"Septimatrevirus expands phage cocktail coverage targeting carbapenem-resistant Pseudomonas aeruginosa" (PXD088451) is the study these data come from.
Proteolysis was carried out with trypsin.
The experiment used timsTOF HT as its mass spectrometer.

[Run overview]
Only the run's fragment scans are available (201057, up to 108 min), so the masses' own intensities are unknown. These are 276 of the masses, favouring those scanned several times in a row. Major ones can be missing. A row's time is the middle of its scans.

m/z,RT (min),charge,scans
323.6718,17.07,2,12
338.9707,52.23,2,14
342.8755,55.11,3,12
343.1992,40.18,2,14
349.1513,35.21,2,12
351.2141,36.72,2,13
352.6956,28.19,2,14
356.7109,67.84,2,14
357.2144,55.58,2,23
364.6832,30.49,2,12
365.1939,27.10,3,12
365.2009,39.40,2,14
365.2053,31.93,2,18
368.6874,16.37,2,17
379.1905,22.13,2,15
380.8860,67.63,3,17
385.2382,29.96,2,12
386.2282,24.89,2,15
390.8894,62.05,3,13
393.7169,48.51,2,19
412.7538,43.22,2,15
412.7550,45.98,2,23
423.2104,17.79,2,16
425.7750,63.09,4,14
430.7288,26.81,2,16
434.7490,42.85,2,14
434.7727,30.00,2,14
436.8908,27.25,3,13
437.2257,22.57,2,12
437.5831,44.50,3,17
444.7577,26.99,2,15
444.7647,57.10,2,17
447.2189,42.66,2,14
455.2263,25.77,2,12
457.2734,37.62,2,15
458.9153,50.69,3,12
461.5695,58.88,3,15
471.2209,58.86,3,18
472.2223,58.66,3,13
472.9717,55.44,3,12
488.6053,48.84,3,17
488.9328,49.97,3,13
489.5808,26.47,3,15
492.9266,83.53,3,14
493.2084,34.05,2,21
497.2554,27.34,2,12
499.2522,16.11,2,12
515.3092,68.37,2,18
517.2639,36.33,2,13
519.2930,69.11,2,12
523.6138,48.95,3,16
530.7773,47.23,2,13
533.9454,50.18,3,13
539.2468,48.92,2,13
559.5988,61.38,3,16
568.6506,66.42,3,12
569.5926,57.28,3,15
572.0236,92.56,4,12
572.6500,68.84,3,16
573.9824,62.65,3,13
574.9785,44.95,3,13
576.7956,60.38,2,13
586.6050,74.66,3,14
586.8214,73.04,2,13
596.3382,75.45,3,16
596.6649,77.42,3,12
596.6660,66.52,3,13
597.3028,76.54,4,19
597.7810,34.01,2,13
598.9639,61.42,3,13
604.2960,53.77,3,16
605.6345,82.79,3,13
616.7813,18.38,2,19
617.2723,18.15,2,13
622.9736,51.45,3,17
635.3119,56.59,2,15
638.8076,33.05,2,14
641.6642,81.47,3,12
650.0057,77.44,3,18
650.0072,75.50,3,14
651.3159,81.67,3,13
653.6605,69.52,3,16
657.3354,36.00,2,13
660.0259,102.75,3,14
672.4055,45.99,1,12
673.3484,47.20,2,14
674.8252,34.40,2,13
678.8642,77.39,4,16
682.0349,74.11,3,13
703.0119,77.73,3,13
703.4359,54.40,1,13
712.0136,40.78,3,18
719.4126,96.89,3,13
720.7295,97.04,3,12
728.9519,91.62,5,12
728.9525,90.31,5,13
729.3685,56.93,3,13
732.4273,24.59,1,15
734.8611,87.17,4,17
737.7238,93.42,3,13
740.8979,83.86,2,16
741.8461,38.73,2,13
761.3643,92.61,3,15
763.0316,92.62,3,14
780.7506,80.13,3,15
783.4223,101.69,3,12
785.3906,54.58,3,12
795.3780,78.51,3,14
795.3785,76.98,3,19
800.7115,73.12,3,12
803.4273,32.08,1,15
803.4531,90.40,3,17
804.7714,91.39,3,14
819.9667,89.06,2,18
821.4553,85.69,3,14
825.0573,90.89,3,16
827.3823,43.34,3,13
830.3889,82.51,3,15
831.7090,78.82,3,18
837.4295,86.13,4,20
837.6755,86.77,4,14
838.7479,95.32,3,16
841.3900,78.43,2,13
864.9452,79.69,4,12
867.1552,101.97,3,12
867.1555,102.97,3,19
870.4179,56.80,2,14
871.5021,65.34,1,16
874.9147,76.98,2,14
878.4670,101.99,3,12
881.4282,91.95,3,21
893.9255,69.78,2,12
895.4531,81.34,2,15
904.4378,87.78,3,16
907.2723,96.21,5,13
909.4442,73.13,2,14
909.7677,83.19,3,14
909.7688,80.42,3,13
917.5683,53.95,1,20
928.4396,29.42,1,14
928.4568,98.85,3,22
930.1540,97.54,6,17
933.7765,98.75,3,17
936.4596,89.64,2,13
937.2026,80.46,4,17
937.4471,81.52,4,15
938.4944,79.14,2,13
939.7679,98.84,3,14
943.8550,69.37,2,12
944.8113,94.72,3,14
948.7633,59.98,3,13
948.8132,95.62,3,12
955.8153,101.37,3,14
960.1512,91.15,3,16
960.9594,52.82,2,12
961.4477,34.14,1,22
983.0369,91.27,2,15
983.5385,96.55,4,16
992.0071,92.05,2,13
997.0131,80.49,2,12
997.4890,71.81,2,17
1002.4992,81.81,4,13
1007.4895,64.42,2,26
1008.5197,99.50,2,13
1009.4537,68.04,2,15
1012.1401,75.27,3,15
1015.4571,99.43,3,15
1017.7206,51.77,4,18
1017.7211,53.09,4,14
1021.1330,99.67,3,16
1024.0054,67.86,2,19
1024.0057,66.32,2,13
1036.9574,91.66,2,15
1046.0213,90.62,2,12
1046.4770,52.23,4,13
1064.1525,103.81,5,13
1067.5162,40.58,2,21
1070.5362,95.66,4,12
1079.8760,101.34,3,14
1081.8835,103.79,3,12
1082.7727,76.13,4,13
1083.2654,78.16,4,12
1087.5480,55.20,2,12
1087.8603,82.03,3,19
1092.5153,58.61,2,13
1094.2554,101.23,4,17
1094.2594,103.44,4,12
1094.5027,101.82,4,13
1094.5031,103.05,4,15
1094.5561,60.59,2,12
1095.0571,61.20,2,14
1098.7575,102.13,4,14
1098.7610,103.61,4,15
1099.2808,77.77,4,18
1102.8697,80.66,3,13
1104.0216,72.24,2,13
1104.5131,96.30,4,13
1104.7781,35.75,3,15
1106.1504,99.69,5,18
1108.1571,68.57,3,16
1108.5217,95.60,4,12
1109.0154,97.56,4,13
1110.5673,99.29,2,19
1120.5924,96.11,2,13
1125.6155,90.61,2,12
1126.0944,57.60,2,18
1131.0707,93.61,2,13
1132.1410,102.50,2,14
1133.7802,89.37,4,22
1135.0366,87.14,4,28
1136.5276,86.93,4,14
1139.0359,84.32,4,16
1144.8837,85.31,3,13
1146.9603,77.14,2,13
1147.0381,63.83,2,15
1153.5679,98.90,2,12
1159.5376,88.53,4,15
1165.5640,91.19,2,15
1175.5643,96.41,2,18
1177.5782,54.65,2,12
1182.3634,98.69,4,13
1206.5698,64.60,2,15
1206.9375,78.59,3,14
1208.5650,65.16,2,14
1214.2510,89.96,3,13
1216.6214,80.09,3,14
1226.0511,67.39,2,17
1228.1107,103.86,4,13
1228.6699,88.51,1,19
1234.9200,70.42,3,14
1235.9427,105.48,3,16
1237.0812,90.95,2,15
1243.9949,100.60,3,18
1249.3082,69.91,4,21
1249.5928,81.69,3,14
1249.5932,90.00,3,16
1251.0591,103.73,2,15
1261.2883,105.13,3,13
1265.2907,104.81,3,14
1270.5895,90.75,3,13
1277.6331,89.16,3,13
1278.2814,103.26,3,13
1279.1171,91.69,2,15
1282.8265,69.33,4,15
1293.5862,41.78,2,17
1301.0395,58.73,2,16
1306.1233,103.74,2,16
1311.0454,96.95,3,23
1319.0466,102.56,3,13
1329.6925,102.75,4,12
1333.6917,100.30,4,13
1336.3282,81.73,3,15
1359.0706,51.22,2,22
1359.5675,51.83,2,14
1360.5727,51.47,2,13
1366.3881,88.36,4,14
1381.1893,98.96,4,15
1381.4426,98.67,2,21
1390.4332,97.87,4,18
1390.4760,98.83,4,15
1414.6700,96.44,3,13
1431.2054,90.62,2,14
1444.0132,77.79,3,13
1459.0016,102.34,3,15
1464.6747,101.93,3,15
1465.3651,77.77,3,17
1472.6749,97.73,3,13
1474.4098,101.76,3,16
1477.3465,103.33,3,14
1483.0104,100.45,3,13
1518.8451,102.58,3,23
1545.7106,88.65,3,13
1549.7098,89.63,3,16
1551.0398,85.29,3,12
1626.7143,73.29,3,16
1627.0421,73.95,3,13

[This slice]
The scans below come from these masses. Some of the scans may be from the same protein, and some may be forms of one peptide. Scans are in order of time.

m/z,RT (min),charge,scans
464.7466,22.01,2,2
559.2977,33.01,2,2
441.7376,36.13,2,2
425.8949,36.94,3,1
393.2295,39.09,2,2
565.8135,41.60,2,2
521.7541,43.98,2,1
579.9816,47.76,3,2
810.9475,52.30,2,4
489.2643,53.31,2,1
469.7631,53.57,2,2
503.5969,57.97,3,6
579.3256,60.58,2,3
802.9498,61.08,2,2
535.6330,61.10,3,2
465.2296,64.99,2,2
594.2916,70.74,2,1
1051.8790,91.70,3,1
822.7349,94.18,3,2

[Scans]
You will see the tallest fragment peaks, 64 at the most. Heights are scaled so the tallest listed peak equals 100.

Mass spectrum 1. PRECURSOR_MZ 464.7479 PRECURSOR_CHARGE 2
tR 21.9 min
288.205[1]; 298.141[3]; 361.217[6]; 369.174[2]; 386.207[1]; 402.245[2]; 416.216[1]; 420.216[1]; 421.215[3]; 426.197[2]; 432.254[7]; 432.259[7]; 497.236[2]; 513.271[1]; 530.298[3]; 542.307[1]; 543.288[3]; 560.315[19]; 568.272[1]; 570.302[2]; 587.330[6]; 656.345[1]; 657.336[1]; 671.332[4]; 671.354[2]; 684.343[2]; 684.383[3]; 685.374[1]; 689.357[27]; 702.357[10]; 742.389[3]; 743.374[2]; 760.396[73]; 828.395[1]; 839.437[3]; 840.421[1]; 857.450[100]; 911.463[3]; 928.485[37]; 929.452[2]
Peak labels: 361.217 -> y3 +SVR, 432.259 -> y4 +A, 560.315 -> y5 +Q, 689.357 -> y6 +E, 760.396 -> y7 +A, 857.450 -> y8 +P, 369.174 -> b4, 497.236 -> b5 +Q, 568.272 -> b6 +A, 542.307 -> y5-H2O, 543.288 -> y5-NH3, 671.354 -> y6-H2O, 742.389 -> y7-H2O, 743.374 -> y7-NH3, 839.437 -> y8-H2O, 840.421 -> y8-NH3, 928.485 -> precursor, 298.141 -> int. PAE, 426.197 -> int. PAEQ
Sequence: APAEQASVR (prob. 0.99)

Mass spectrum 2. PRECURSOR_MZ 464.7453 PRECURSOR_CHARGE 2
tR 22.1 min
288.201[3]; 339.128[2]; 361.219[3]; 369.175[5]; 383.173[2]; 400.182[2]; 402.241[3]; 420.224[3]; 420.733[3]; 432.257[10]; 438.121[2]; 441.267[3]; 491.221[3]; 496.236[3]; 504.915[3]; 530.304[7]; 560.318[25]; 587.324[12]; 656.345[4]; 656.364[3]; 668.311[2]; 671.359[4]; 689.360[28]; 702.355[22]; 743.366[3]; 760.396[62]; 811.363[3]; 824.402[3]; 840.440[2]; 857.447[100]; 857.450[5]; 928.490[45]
The same precursor as scan 1 and at about the same time. The peaks in common include scan 1's b4, y3, y4, y5, y6, y7 and y8.
Peak labels: 361.219 -> y3 +SVR, 432.257 -> y4 +A, 560.318 -> y5 +Q, 689.360 -> y6 +E, 760.396 -> y7 +A, 857.447 -> y8 +P, 369.175 -> b4, 743.366 -> y7-NH3, 420.224 -> y8-H2O^2, 928.490 -> precursor, 400.182 -> int. AEQA
Sequence: APAEQASVR (prob. 0.99)

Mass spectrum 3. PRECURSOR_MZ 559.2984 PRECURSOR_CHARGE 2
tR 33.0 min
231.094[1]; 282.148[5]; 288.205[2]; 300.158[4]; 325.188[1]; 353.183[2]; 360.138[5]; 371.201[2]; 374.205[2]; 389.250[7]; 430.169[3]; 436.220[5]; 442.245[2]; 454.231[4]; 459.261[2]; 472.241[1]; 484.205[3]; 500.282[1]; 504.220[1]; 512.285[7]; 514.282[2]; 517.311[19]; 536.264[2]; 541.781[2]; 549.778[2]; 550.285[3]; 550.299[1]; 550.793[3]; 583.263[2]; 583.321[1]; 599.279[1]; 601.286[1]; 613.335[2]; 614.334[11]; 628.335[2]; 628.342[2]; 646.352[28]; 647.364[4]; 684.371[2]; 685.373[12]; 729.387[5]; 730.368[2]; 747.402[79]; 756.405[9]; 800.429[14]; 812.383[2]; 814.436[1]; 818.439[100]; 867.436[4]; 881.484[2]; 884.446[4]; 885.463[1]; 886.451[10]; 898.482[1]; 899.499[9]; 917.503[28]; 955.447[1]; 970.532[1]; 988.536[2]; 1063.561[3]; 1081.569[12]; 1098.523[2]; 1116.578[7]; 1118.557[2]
Peak labels: 288.205 -> y2 +IR, 389.250 -> y3 +T, 517.311 -> y4 +Q, 646.352 -> y5 +E, 747.402 -> y6 +T, 374.205 -> y6^2, 818.439 -> y7 +A, 917.503 -> y8 +V, 459.261 -> y8^2, 988.536 -> y9 +A, 300.158 -> b3 +EAV, 472.241 -> b5 +AT, 601.286 -> b6 +E, 500.282 -> y4-NH3, 628.342 -> y5-H2O, 729.387 -> y6-H2O, 730.368 -> y6-NH3, 800.429 -> y7-H2O, 899.499 -> y8-H2O, 970.532 -> y9-H2O, 282.148 -> b3-H2O, 353.183 -> b4-H2O, 454.231 -> b5-H2O, 583.263 -> b6-H2O, 812.383 -> b8-H2O, 550.285 -> precursor-H2O^2, 550.793 -> precursor-NH3^2
Sequence: EAVATEQTIR (prob. 0.99)

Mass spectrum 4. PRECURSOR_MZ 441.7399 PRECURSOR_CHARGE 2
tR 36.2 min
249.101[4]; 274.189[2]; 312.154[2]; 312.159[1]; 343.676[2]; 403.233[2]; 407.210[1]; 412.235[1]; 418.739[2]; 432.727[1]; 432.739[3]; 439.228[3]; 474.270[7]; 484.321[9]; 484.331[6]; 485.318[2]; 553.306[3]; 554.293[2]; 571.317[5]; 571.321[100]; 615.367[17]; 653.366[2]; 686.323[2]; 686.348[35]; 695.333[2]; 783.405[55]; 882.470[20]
Peak labels: 274.189 -> y2 +VR, 403.233 -> y3 +E, 474.270 -> y4 +A, 571.321 -> y5 +P, 686.348 -> y6 +D, 343.676 -> y6^2, 783.405 -> y7 +P, 312.154 -> b3 +VPD, 553.306 -> y5-H2O, 554.293 -> y5-NH3, 432.727 -> precursor-H2O^2, 882.470 -> precursor
Sequence: VPDPAEVR (prob. 0.99)

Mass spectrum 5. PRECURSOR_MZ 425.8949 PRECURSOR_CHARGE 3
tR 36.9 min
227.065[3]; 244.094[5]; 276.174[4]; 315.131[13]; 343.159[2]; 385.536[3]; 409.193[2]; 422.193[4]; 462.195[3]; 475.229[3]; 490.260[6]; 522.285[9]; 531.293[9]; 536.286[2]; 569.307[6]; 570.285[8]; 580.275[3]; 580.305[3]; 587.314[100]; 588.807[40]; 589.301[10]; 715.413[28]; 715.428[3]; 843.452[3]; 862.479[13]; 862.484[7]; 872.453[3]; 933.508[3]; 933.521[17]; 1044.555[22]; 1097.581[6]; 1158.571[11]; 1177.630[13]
Peak labels: 490.260 -> y4, 587.314 -> y5 +P, 715.413 -> y6 +K, 862.479 -> y7 +F, 933.521 -> y8 +A, 531.293 -> y9^2 +Q, 588.807 -> y10^2 +D, 343.159 -> b3 +VDQ, 569.307 -> y5-H2O, 570.285 -> y5-NH3, 1044.555 -> y9-NH3, 522.285 -> y9-H2O^2, 1158.571 -> y10-H2O, 244.094 -> int. DQ, 276.174 -> int. FK, 315.131 -> int. DQA
Sequence: VDQAFKPSVER (prob. 0.99)

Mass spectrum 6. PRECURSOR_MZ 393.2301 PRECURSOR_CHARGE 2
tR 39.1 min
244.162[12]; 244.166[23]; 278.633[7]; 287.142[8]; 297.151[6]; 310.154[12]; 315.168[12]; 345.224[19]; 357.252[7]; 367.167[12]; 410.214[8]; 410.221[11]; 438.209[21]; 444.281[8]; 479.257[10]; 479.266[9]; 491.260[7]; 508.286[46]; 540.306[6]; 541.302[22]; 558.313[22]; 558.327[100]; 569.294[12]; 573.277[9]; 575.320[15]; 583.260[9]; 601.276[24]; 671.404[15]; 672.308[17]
Peak labels: 244.166 -> y2 +PK, 357.252 -> y3 +L, 444.281 -> y4 +S, 558.327 -> y5 +N, 671.404 -> y6 +L, 540.306 -> y5-H2O, 541.302 -> y5-NH3, 315.168 -> int. LNS
Sequence: GGLNSLPK (prob. 0.99)
Probably co-isolated: TAHGAYAYLGR (3+), giving 310.154 -> b3, 345.224 -> y3, 438.209 -> b5, 508.286 -> y4, 601.276 -> b6, 672.308 -> b7

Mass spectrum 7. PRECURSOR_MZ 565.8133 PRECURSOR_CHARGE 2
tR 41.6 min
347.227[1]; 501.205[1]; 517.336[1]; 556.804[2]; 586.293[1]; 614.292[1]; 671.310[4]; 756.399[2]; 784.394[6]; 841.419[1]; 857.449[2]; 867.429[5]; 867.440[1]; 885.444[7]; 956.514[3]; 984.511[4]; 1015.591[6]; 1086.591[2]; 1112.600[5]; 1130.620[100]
Peak labels: 347.227 -> y3 +TVK, 517.336 -> y5 +GL, 1015.591 -> y9, 501.205 -> b4, 614.292 -> b5 +I, 671.310 -> b6 +G, 784.394 -> b7 +L, 885.444 -> b8 +T, 984.511 -> b9 +V, 867.429 -> b8-H2O, 586.293 -> a5, 756.399 -> a7, 857.449 -> a8, 956.514 -> a9, 556.804 -> precursor-H2O^2, 1130.620 -> precursor
Sequence: DRDNIGLTVK (prob. 0.99)

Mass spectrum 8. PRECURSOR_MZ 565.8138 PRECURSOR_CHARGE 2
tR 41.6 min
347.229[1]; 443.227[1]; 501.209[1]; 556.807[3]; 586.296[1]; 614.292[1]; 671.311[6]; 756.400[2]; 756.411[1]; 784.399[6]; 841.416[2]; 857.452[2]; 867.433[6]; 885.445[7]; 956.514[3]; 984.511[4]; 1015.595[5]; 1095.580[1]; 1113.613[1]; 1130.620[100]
Same precursor as scan 7 and at about the same time. The peaks in common include scan 7's b4, b5, b6, b7, b8, b9, y3 and y9.
Peak labels: 347.229 -> y3 +TVK, 1015.595 -> y9, 501.209 -> b4, 614.292 -> b5 +I, 671.311 -> b6 +G, 784.399 -> b7 +L, 885.445 -> b8 +T, 443.227 -> b8^2, 984.511 -> b9 +V, 867.433 -> b8-H2O, 586.296 -> a5, 756.400 -> a7, 857.452 -> a8, 956.514 -> a9, 556.807 -> precursor-H2O^2, 1130.620 -> precursor
Sequence: DRDNIGLTVK (prob. 0.99)

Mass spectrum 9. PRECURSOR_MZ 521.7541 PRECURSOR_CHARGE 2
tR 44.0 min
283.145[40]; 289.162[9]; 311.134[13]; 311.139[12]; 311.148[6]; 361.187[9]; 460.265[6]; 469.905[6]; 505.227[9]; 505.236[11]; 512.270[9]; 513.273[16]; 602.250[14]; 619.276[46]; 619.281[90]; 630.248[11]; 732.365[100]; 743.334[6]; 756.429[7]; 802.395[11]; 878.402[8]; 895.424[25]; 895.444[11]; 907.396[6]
Peak labels: 289.162 -> y2 +NR, 505.236 -> y4 +TD, 619.281 -> y5 +N, 732.365 -> y6 +I, 895.424 -> y7 +Y, 311.139 -> b2 +FY, 602.250 -> y5-NH3, 878.402 -> y7-NH3, 283.145 -> a2
Sequence: FYINTDNR (prob. 0.99)

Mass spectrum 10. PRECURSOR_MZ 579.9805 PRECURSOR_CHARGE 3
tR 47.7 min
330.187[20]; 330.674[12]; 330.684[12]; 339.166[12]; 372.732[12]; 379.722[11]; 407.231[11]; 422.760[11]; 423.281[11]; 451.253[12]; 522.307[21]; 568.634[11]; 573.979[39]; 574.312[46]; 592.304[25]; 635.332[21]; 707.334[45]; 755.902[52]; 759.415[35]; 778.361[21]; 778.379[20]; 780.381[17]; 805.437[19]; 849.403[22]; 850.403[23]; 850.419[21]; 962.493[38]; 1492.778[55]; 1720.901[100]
Peak labels: 592.304 -> y5, 707.334 -> y6 +D, 778.361 -> y7 +A, 849.403 -> y8 +A, 962.493 -> y9 +L, 635.332 -> y12^2 +AHV, 755.902 -> y14^2 +QL, 805.437 -> y15^2 +V, 1492.778 -> y14-H2O, 339.166 -> b3-NH3, 522.307 -> b5-H2O, 330.187 -> b6-H2O^2, 330.674 -> b6-NH3^2, 759.415 -> b7-NH3, 379.722 -> b7-H2O^2, 573.979 -> precursor-H2O^3, 574.312 -> precursor-NH3^3, 850.403 -> y8 iso1
Sequence: QVQLAHVLAADDSSKR (prob. 0.99)

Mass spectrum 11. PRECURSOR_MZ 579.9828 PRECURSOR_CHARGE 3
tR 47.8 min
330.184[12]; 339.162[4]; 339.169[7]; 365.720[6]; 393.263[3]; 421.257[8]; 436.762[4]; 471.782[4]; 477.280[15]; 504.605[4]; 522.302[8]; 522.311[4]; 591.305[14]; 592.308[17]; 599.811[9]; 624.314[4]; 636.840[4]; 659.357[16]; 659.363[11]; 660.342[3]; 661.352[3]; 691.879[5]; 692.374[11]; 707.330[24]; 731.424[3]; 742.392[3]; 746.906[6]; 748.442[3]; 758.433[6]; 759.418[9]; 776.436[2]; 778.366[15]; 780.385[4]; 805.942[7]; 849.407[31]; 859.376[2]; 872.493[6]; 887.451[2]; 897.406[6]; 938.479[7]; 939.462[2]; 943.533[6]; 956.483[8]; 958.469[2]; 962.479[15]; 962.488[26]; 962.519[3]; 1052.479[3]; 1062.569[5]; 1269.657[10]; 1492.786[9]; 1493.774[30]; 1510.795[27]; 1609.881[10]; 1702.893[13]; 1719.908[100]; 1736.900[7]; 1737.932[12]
Same precursor as scan 10 and at about the same time. Recurring here: scan 10's y5, y6, y7, y8 and y9.
Peak labels: 477.280 -> y4, 592.308 -> y5 +D, 707.330 -> y6 +D, 778.366 -> y7 +A, 849.407 -> y8 +A, 962.488 -> y9 +L, 599.811 -> y11^2 +HV, 1269.657 -> y12 +A, 691.879 -> y13^2 +L, 1510.795 -> y14 +Q, 1609.881 -> y15 +V, 776.436 -> b7, 591.305 -> y11-NH3^2, 1492.786 -> y14-H2O, 1493.774 -> y14-NH3, 746.906 -> y14-H2O^2, 339.169 -> b3-NH3, 522.302 -> b5-H2O, 659.363 -> b6-H2O, 660.342 -> b6-NH3, 330.184 -> b6-H2O^2, 758.433 -> b7-H2O, 759.418 -> b7-NH3, 872.493 -> b8-NH3, 436.762 -> b8-NH3^2, 943.533 -> b9-NH3, 471.782 -> b9-H2O^2, 748.442 -> a7, 1737.932 -> precursor, 421.257 -> int. LAHV
Sequence: QVQLAHVLAADDSSKR (prob. 0.99)

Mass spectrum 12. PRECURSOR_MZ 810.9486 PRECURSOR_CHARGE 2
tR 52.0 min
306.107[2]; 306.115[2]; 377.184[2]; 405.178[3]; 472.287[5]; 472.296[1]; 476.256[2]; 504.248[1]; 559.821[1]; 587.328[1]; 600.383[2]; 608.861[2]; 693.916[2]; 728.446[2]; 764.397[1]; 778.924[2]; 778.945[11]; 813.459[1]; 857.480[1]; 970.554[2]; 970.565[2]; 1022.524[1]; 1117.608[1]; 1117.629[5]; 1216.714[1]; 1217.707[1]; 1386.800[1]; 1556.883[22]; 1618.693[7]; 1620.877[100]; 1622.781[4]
Peak labels: 472.287 -> y4, 600.383 -> y5 +K, 728.446 -> y6 +Q, 857.480 -> y7 +E, 970.565 -> y8 +I, 1117.629 -> y9 +F, 1216.714 -> y10 +V, 608.861 -> y10^2, 1386.800 -> y12 +AV, 693.916 -> y12^2, 306.115 -> b3 +SM[+15.9949]A, 405.178 -> b4 +V, 504.248 -> b5 +V, 764.397 -> b7 +FI, 377.184 -> a4, 476.256 -> a5, 778.945 -> precursor-CH4SO^2, 1620.877 -> precursor, 1217.707 -> y10 iso1
Sequence: SM[+15.9949]AVVFIEQKPVTR (prob. 0.99)

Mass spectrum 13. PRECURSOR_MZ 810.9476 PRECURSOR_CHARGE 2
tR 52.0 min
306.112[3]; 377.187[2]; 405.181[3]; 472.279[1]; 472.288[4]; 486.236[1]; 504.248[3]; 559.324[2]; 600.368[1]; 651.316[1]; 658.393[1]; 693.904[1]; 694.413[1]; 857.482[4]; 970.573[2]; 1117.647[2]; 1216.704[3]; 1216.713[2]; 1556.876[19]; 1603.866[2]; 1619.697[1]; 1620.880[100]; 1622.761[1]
Same precursor as scan 12 and at about the same time. The peaks in common include that scan's b4, b5, y4, y7, y8, y9, y10 and y12^2.
Peak labels: 472.288 -> y4, 857.482 -> y7 +EQK, 970.573 -> y8 +I, 1117.647 -> y9 +F, 559.324 -> y9^2, 1216.704 -> y10 +V, 658.393 -> y11^2 +V, 693.904 -> y12^2 +A, 306.112 -> b3 +SM[+15.9949]A, 405.181 -> b4 +V, 504.248 -> b5 +V, 651.316 -> b6 +F, 486.236 -> b5-H2O, 377.187 -> a4, 1620.880 -> precursor
Sequence: SM[+15.9949]AVVFIEQKPVTR (prob. 0.99)

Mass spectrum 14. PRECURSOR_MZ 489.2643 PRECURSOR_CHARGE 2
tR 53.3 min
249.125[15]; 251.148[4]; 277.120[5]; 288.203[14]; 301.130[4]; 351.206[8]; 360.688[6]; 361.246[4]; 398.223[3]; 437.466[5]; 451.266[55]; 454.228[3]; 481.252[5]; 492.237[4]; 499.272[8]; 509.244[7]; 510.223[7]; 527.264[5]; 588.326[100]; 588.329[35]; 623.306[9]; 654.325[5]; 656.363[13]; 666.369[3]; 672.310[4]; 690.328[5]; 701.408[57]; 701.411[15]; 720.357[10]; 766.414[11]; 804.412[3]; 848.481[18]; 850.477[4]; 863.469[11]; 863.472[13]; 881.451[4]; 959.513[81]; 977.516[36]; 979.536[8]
Peak labels: 288.203 -> y2 +LR, 451.266 -> y3 +Y, 588.326 -> y4 +H, 701.408 -> y5 +L, 351.206 -> y5^2, 848.481 -> y6 +F, 277.120 -> b2 +EF, 527.264 -> b4 +LH, 690.328 -> b5 +Y, 509.244 -> b4-H2O, 672.310 -> b5-H2O, 249.125 -> a2, 977.516 -> precursor, 251.148 -> int. LH, 301.130 -> int. HY
Sequence: EFLHYLR (prob. 0.90)

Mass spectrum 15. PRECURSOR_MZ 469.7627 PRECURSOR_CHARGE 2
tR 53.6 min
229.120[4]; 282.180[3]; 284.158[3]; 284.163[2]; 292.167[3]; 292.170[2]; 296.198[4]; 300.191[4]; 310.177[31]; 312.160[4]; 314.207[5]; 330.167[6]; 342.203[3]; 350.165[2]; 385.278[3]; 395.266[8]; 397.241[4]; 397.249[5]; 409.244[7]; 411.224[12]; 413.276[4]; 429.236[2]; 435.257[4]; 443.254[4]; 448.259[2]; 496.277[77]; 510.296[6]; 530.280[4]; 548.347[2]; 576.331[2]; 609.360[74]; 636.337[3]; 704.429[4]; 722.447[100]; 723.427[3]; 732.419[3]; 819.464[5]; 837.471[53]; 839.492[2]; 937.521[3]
Peak labels: 310.177 -> y2 +YK, 409.244 -> y3 +V, 496.277 -> y4 +S, 609.360 -> y5 +I, 722.447 -> y6 +L, 837.471 -> y7 +D, 330.167 -> b3 +TDL, 443.254 -> b4 +I, 530.280 -> b5 +S, 292.167 -> y2-H2O, 704.429 -> y6-H2O, 819.464 -> y7-H2O, 312.160 -> b3-H2O, 229.120 -> int. DL, 282.180 -> int. ISV-H2O, 296.198 -> int. LIS-H2O, 300.191 -> int. ISV, 314.207 -> int. LIS, 342.203 -> int. DLI, 413.276 -> int. LISV, 429.236 -> int. DLIS
Sequence: TDLISVYK (prob. 0.85); TDLVTVYK (prob. 0.15)
Another sequence also explains some of the peaks.

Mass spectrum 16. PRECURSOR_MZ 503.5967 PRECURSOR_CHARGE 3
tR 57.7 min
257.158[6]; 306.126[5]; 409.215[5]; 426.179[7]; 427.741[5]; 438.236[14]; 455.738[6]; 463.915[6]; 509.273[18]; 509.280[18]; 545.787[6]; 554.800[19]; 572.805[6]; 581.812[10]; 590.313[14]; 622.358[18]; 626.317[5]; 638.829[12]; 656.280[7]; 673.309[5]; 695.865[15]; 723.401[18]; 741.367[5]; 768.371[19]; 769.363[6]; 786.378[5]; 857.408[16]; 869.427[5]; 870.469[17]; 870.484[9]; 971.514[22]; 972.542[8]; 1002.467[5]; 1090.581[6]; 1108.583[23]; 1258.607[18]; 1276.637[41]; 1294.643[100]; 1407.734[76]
Peak labels: -
Sequence: unidentified

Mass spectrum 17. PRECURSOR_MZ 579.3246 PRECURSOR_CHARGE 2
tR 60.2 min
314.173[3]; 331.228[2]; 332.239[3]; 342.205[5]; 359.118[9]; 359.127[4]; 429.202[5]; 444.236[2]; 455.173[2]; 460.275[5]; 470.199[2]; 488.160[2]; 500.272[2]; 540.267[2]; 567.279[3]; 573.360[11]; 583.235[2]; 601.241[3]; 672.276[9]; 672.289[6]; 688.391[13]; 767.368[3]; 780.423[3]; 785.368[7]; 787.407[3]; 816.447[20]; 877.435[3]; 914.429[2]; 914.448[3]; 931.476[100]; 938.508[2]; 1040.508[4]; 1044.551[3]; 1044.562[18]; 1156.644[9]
Peak labels: 331.228 -> y3 +ALK, 460.275 -> y4 +E, 573.360 -> y5 +L, 688.391 -> y6 +D, 816.447 -> y7 +Q, 931.476 -> y8 +D, 1044.562 -> y9 +I, 342.205 -> b3 +LID, 914.448 -> y8-NH3, 567.279 -> b5-H2O, 314.173 -> int. LEA, 359.118 -> int. DQD, 429.202 -> int. DLEA
Sequence: LIDQDLEALK (prob. 0.99)

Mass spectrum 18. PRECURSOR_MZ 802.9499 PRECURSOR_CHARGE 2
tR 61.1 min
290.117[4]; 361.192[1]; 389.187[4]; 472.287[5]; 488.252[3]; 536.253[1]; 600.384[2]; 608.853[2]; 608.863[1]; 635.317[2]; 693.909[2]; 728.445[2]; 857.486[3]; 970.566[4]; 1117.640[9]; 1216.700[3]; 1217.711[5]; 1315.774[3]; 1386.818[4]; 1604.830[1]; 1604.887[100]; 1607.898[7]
Relative to scan 13, the neutral mass is about 16.00 Da lighter. Shared peaks include that scan's y4, y7, y8, y9, y10 and y12^2. Moved by the same mass: that scan's b3 to 290.117, b4 to 389.187, b5 to 488.252, b6 to 635.317.
Peak labels: 472.287 -> y4, 600.384 -> y5 +K, 728.445 -> y6 +Q, 857.486 -> y7 +E, 970.566 -> y8 +I, 1117.640 -> y9 +F, 1216.700 -> y10 +V, 608.853 -> y10^2, 1315.774 -> y11 +V, 1386.818 -> y12 +A, 693.909 -> y12^2, 290.117 -> b3 +SMA, 389.187 -> b4 +V, 488.252 -> b5 +V, 635.317 -> b6 +F, 361.192 -> a4, 1604.887 -> precursor
Sequence: SMAVVFIEQKPVTR (prob. 0.99)

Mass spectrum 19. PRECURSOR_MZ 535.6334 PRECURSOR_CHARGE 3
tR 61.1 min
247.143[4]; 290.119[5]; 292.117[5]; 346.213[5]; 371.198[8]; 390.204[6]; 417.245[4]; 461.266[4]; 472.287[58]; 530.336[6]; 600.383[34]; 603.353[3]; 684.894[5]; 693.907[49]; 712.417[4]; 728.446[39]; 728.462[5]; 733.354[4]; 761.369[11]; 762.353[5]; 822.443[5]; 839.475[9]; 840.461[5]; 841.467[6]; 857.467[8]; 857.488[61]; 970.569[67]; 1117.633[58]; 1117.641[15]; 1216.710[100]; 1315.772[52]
The same neutral mass as scan 18, at another charge and at about the same time. The peaks in common include that scan's y5, y6, y7, y8, y9, y10, y11 and y12^2.
Peak labels: 472.287 -> y4, 600.383 -> y5 +K, 728.446 -> y6 +Q, 857.488 -> y7 +E, 970.569 -> y8 +I, 1117.633 -> y9 +F, 1216.710 -> y10 +V, 1315.772 -> y11 +V, 693.907 -> y12^2 +A, 290.119 -> b3 +SMA, 839.475 -> y7-H2O, 840.461 -> y7-NH3, 684.894 -> y12-H2O^2, 247.143 -> int. VF, 346.213 -> int. VVF, 390.204 -> int. FIE
Sequence: SMAVVFIEQKPVTR (prob. 0.99)

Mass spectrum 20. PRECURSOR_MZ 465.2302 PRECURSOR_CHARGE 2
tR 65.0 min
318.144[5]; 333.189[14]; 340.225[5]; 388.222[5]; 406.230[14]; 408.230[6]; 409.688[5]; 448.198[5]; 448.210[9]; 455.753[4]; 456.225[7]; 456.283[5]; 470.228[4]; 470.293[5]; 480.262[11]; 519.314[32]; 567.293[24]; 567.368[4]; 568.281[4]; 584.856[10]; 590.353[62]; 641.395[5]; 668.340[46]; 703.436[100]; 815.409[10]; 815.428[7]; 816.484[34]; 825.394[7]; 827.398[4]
Peak labels: 333.189 -> y2 +WK, 480.262 -> y3 +F, 567.293 -> y4 +S, 668.340 -> y5 +T, 815.409 -> y6 +F, 456.225 -> precursor-H2O^2
Sequence: NFTSFWK (prob. 0.99)

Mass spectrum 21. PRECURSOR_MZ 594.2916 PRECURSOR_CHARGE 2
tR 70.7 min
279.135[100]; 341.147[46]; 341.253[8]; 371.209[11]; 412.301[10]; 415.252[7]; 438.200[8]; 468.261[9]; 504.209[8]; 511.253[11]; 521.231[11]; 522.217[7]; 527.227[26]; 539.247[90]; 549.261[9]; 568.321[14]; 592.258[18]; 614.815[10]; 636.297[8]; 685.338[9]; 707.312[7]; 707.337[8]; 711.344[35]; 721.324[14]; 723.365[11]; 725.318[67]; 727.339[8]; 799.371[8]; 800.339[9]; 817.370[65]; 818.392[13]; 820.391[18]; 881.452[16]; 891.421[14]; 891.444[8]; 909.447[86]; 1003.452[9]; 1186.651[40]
Peak labels: 279.135 -> y2 +PY, 592.258 -> y5 +DPT, 817.370 -> y7 +PQ, 1003.452 -> y8 +W, 371.209 -> b3 +AIW, 468.261 -> b4 +P, 711.344 -> b6 +QD, 909.447 -> b8 +PT, 799.371 -> y7-H2O, 800.339 -> y7-NH3, 891.444 -> b8-H2O, 881.452 -> a8, 341.147 -> int. PQD, 438.200 -> int. PQDP, 527.227 -> int. WPQD, 539.247 -> int. PQDPT, 636.297 -> int. PQDPTP
Sequence: AIWPQDPTPY (prob. 0.99)

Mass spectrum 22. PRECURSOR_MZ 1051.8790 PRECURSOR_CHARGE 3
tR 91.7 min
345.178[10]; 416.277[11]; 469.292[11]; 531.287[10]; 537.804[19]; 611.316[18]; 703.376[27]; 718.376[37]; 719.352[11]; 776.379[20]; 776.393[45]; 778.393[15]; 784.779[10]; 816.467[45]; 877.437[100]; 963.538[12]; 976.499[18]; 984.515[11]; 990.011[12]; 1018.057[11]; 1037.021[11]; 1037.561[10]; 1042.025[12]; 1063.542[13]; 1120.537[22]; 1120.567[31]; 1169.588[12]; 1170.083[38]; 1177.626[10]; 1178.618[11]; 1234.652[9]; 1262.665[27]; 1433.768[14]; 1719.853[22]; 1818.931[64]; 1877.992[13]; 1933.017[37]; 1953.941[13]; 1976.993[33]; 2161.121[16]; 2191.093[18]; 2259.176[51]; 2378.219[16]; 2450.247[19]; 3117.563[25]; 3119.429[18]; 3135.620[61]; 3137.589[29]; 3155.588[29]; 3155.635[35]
Peak labels: 531.287 -> y4, 776.393 -> y7 +GST, 877.437 -> y8 +T, 976.499 -> y9 +V, 1063.542 -> y10 +S, 1120.567 -> y11 +G, 611.316 -> y12^2 +T, 1433.768 -> y14 +VL, 1818.931 -> y17 +EQQ, 1976.993 -> y19 +GT, 2191.093 -> y21 +DV, 1169.588 -> y22^2 +F, 703.376 -> b6, 816.467 -> b7 +L, 963.538 -> b8 +F, 1177.626 -> b10 +DV, 1234.652 -> b11 +G, 1933.017 -> b17, 2378.219 -> b22, 2161.121 -> b20-NH3, 2259.176 -> b21-H2O, 345.178 -> int. TGSV
Sequence: LQVQYALFDVGTEQQVLTGSVTGSTDQLR (prob. 0.99)

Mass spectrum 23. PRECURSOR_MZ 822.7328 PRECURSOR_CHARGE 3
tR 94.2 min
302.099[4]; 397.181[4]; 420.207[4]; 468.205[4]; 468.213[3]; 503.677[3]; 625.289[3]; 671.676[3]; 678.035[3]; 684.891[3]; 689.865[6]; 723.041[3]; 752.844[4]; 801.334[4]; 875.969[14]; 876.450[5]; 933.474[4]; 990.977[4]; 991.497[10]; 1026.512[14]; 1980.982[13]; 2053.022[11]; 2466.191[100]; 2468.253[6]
Peak labels: 875.969 -> y15^2, 933.474 -> y16^2 +D, 1980.982 -> y17 +D, 990.977 -> y17^2, 1026.512 -> y18^2 +A, 302.099 -> b3 +EGD, 468.205 -> b5-H2O, 2466.191 -> precursor
Sequence: EGDIADDPYIHYAASIQALFEK (prob. 0.60)

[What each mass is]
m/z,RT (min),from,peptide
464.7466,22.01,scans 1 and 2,APAEQASVR
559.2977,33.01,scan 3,EAVATEQTIR
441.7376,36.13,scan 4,VPDPAEVR
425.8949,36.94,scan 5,VDQAFKPSVER
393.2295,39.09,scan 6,GGLNSLPK
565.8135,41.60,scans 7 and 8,DRDNIGLTVK
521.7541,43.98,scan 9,FYINTDNR
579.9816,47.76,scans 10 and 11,QVQLAHVLAADDSSKR
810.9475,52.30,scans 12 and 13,SM[+15.9949]AVVFIEQKPVTR
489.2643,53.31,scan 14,EFLHYLR
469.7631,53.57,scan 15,TDLISVYK
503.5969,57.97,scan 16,unassigned
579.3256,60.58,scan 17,LIDQDLEALK
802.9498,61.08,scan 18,SMAVVFIEQKPVTR
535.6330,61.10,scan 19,SMAVVFIEQKPVTR
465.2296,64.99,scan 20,NFTSFWK
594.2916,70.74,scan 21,AIWPQDPTPY
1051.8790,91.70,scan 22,LQVQYALFDVGTEQQVLTGSVTGSTDQLR
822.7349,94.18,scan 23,EGDIADDPYIHYAASIQALFEK (uncertain)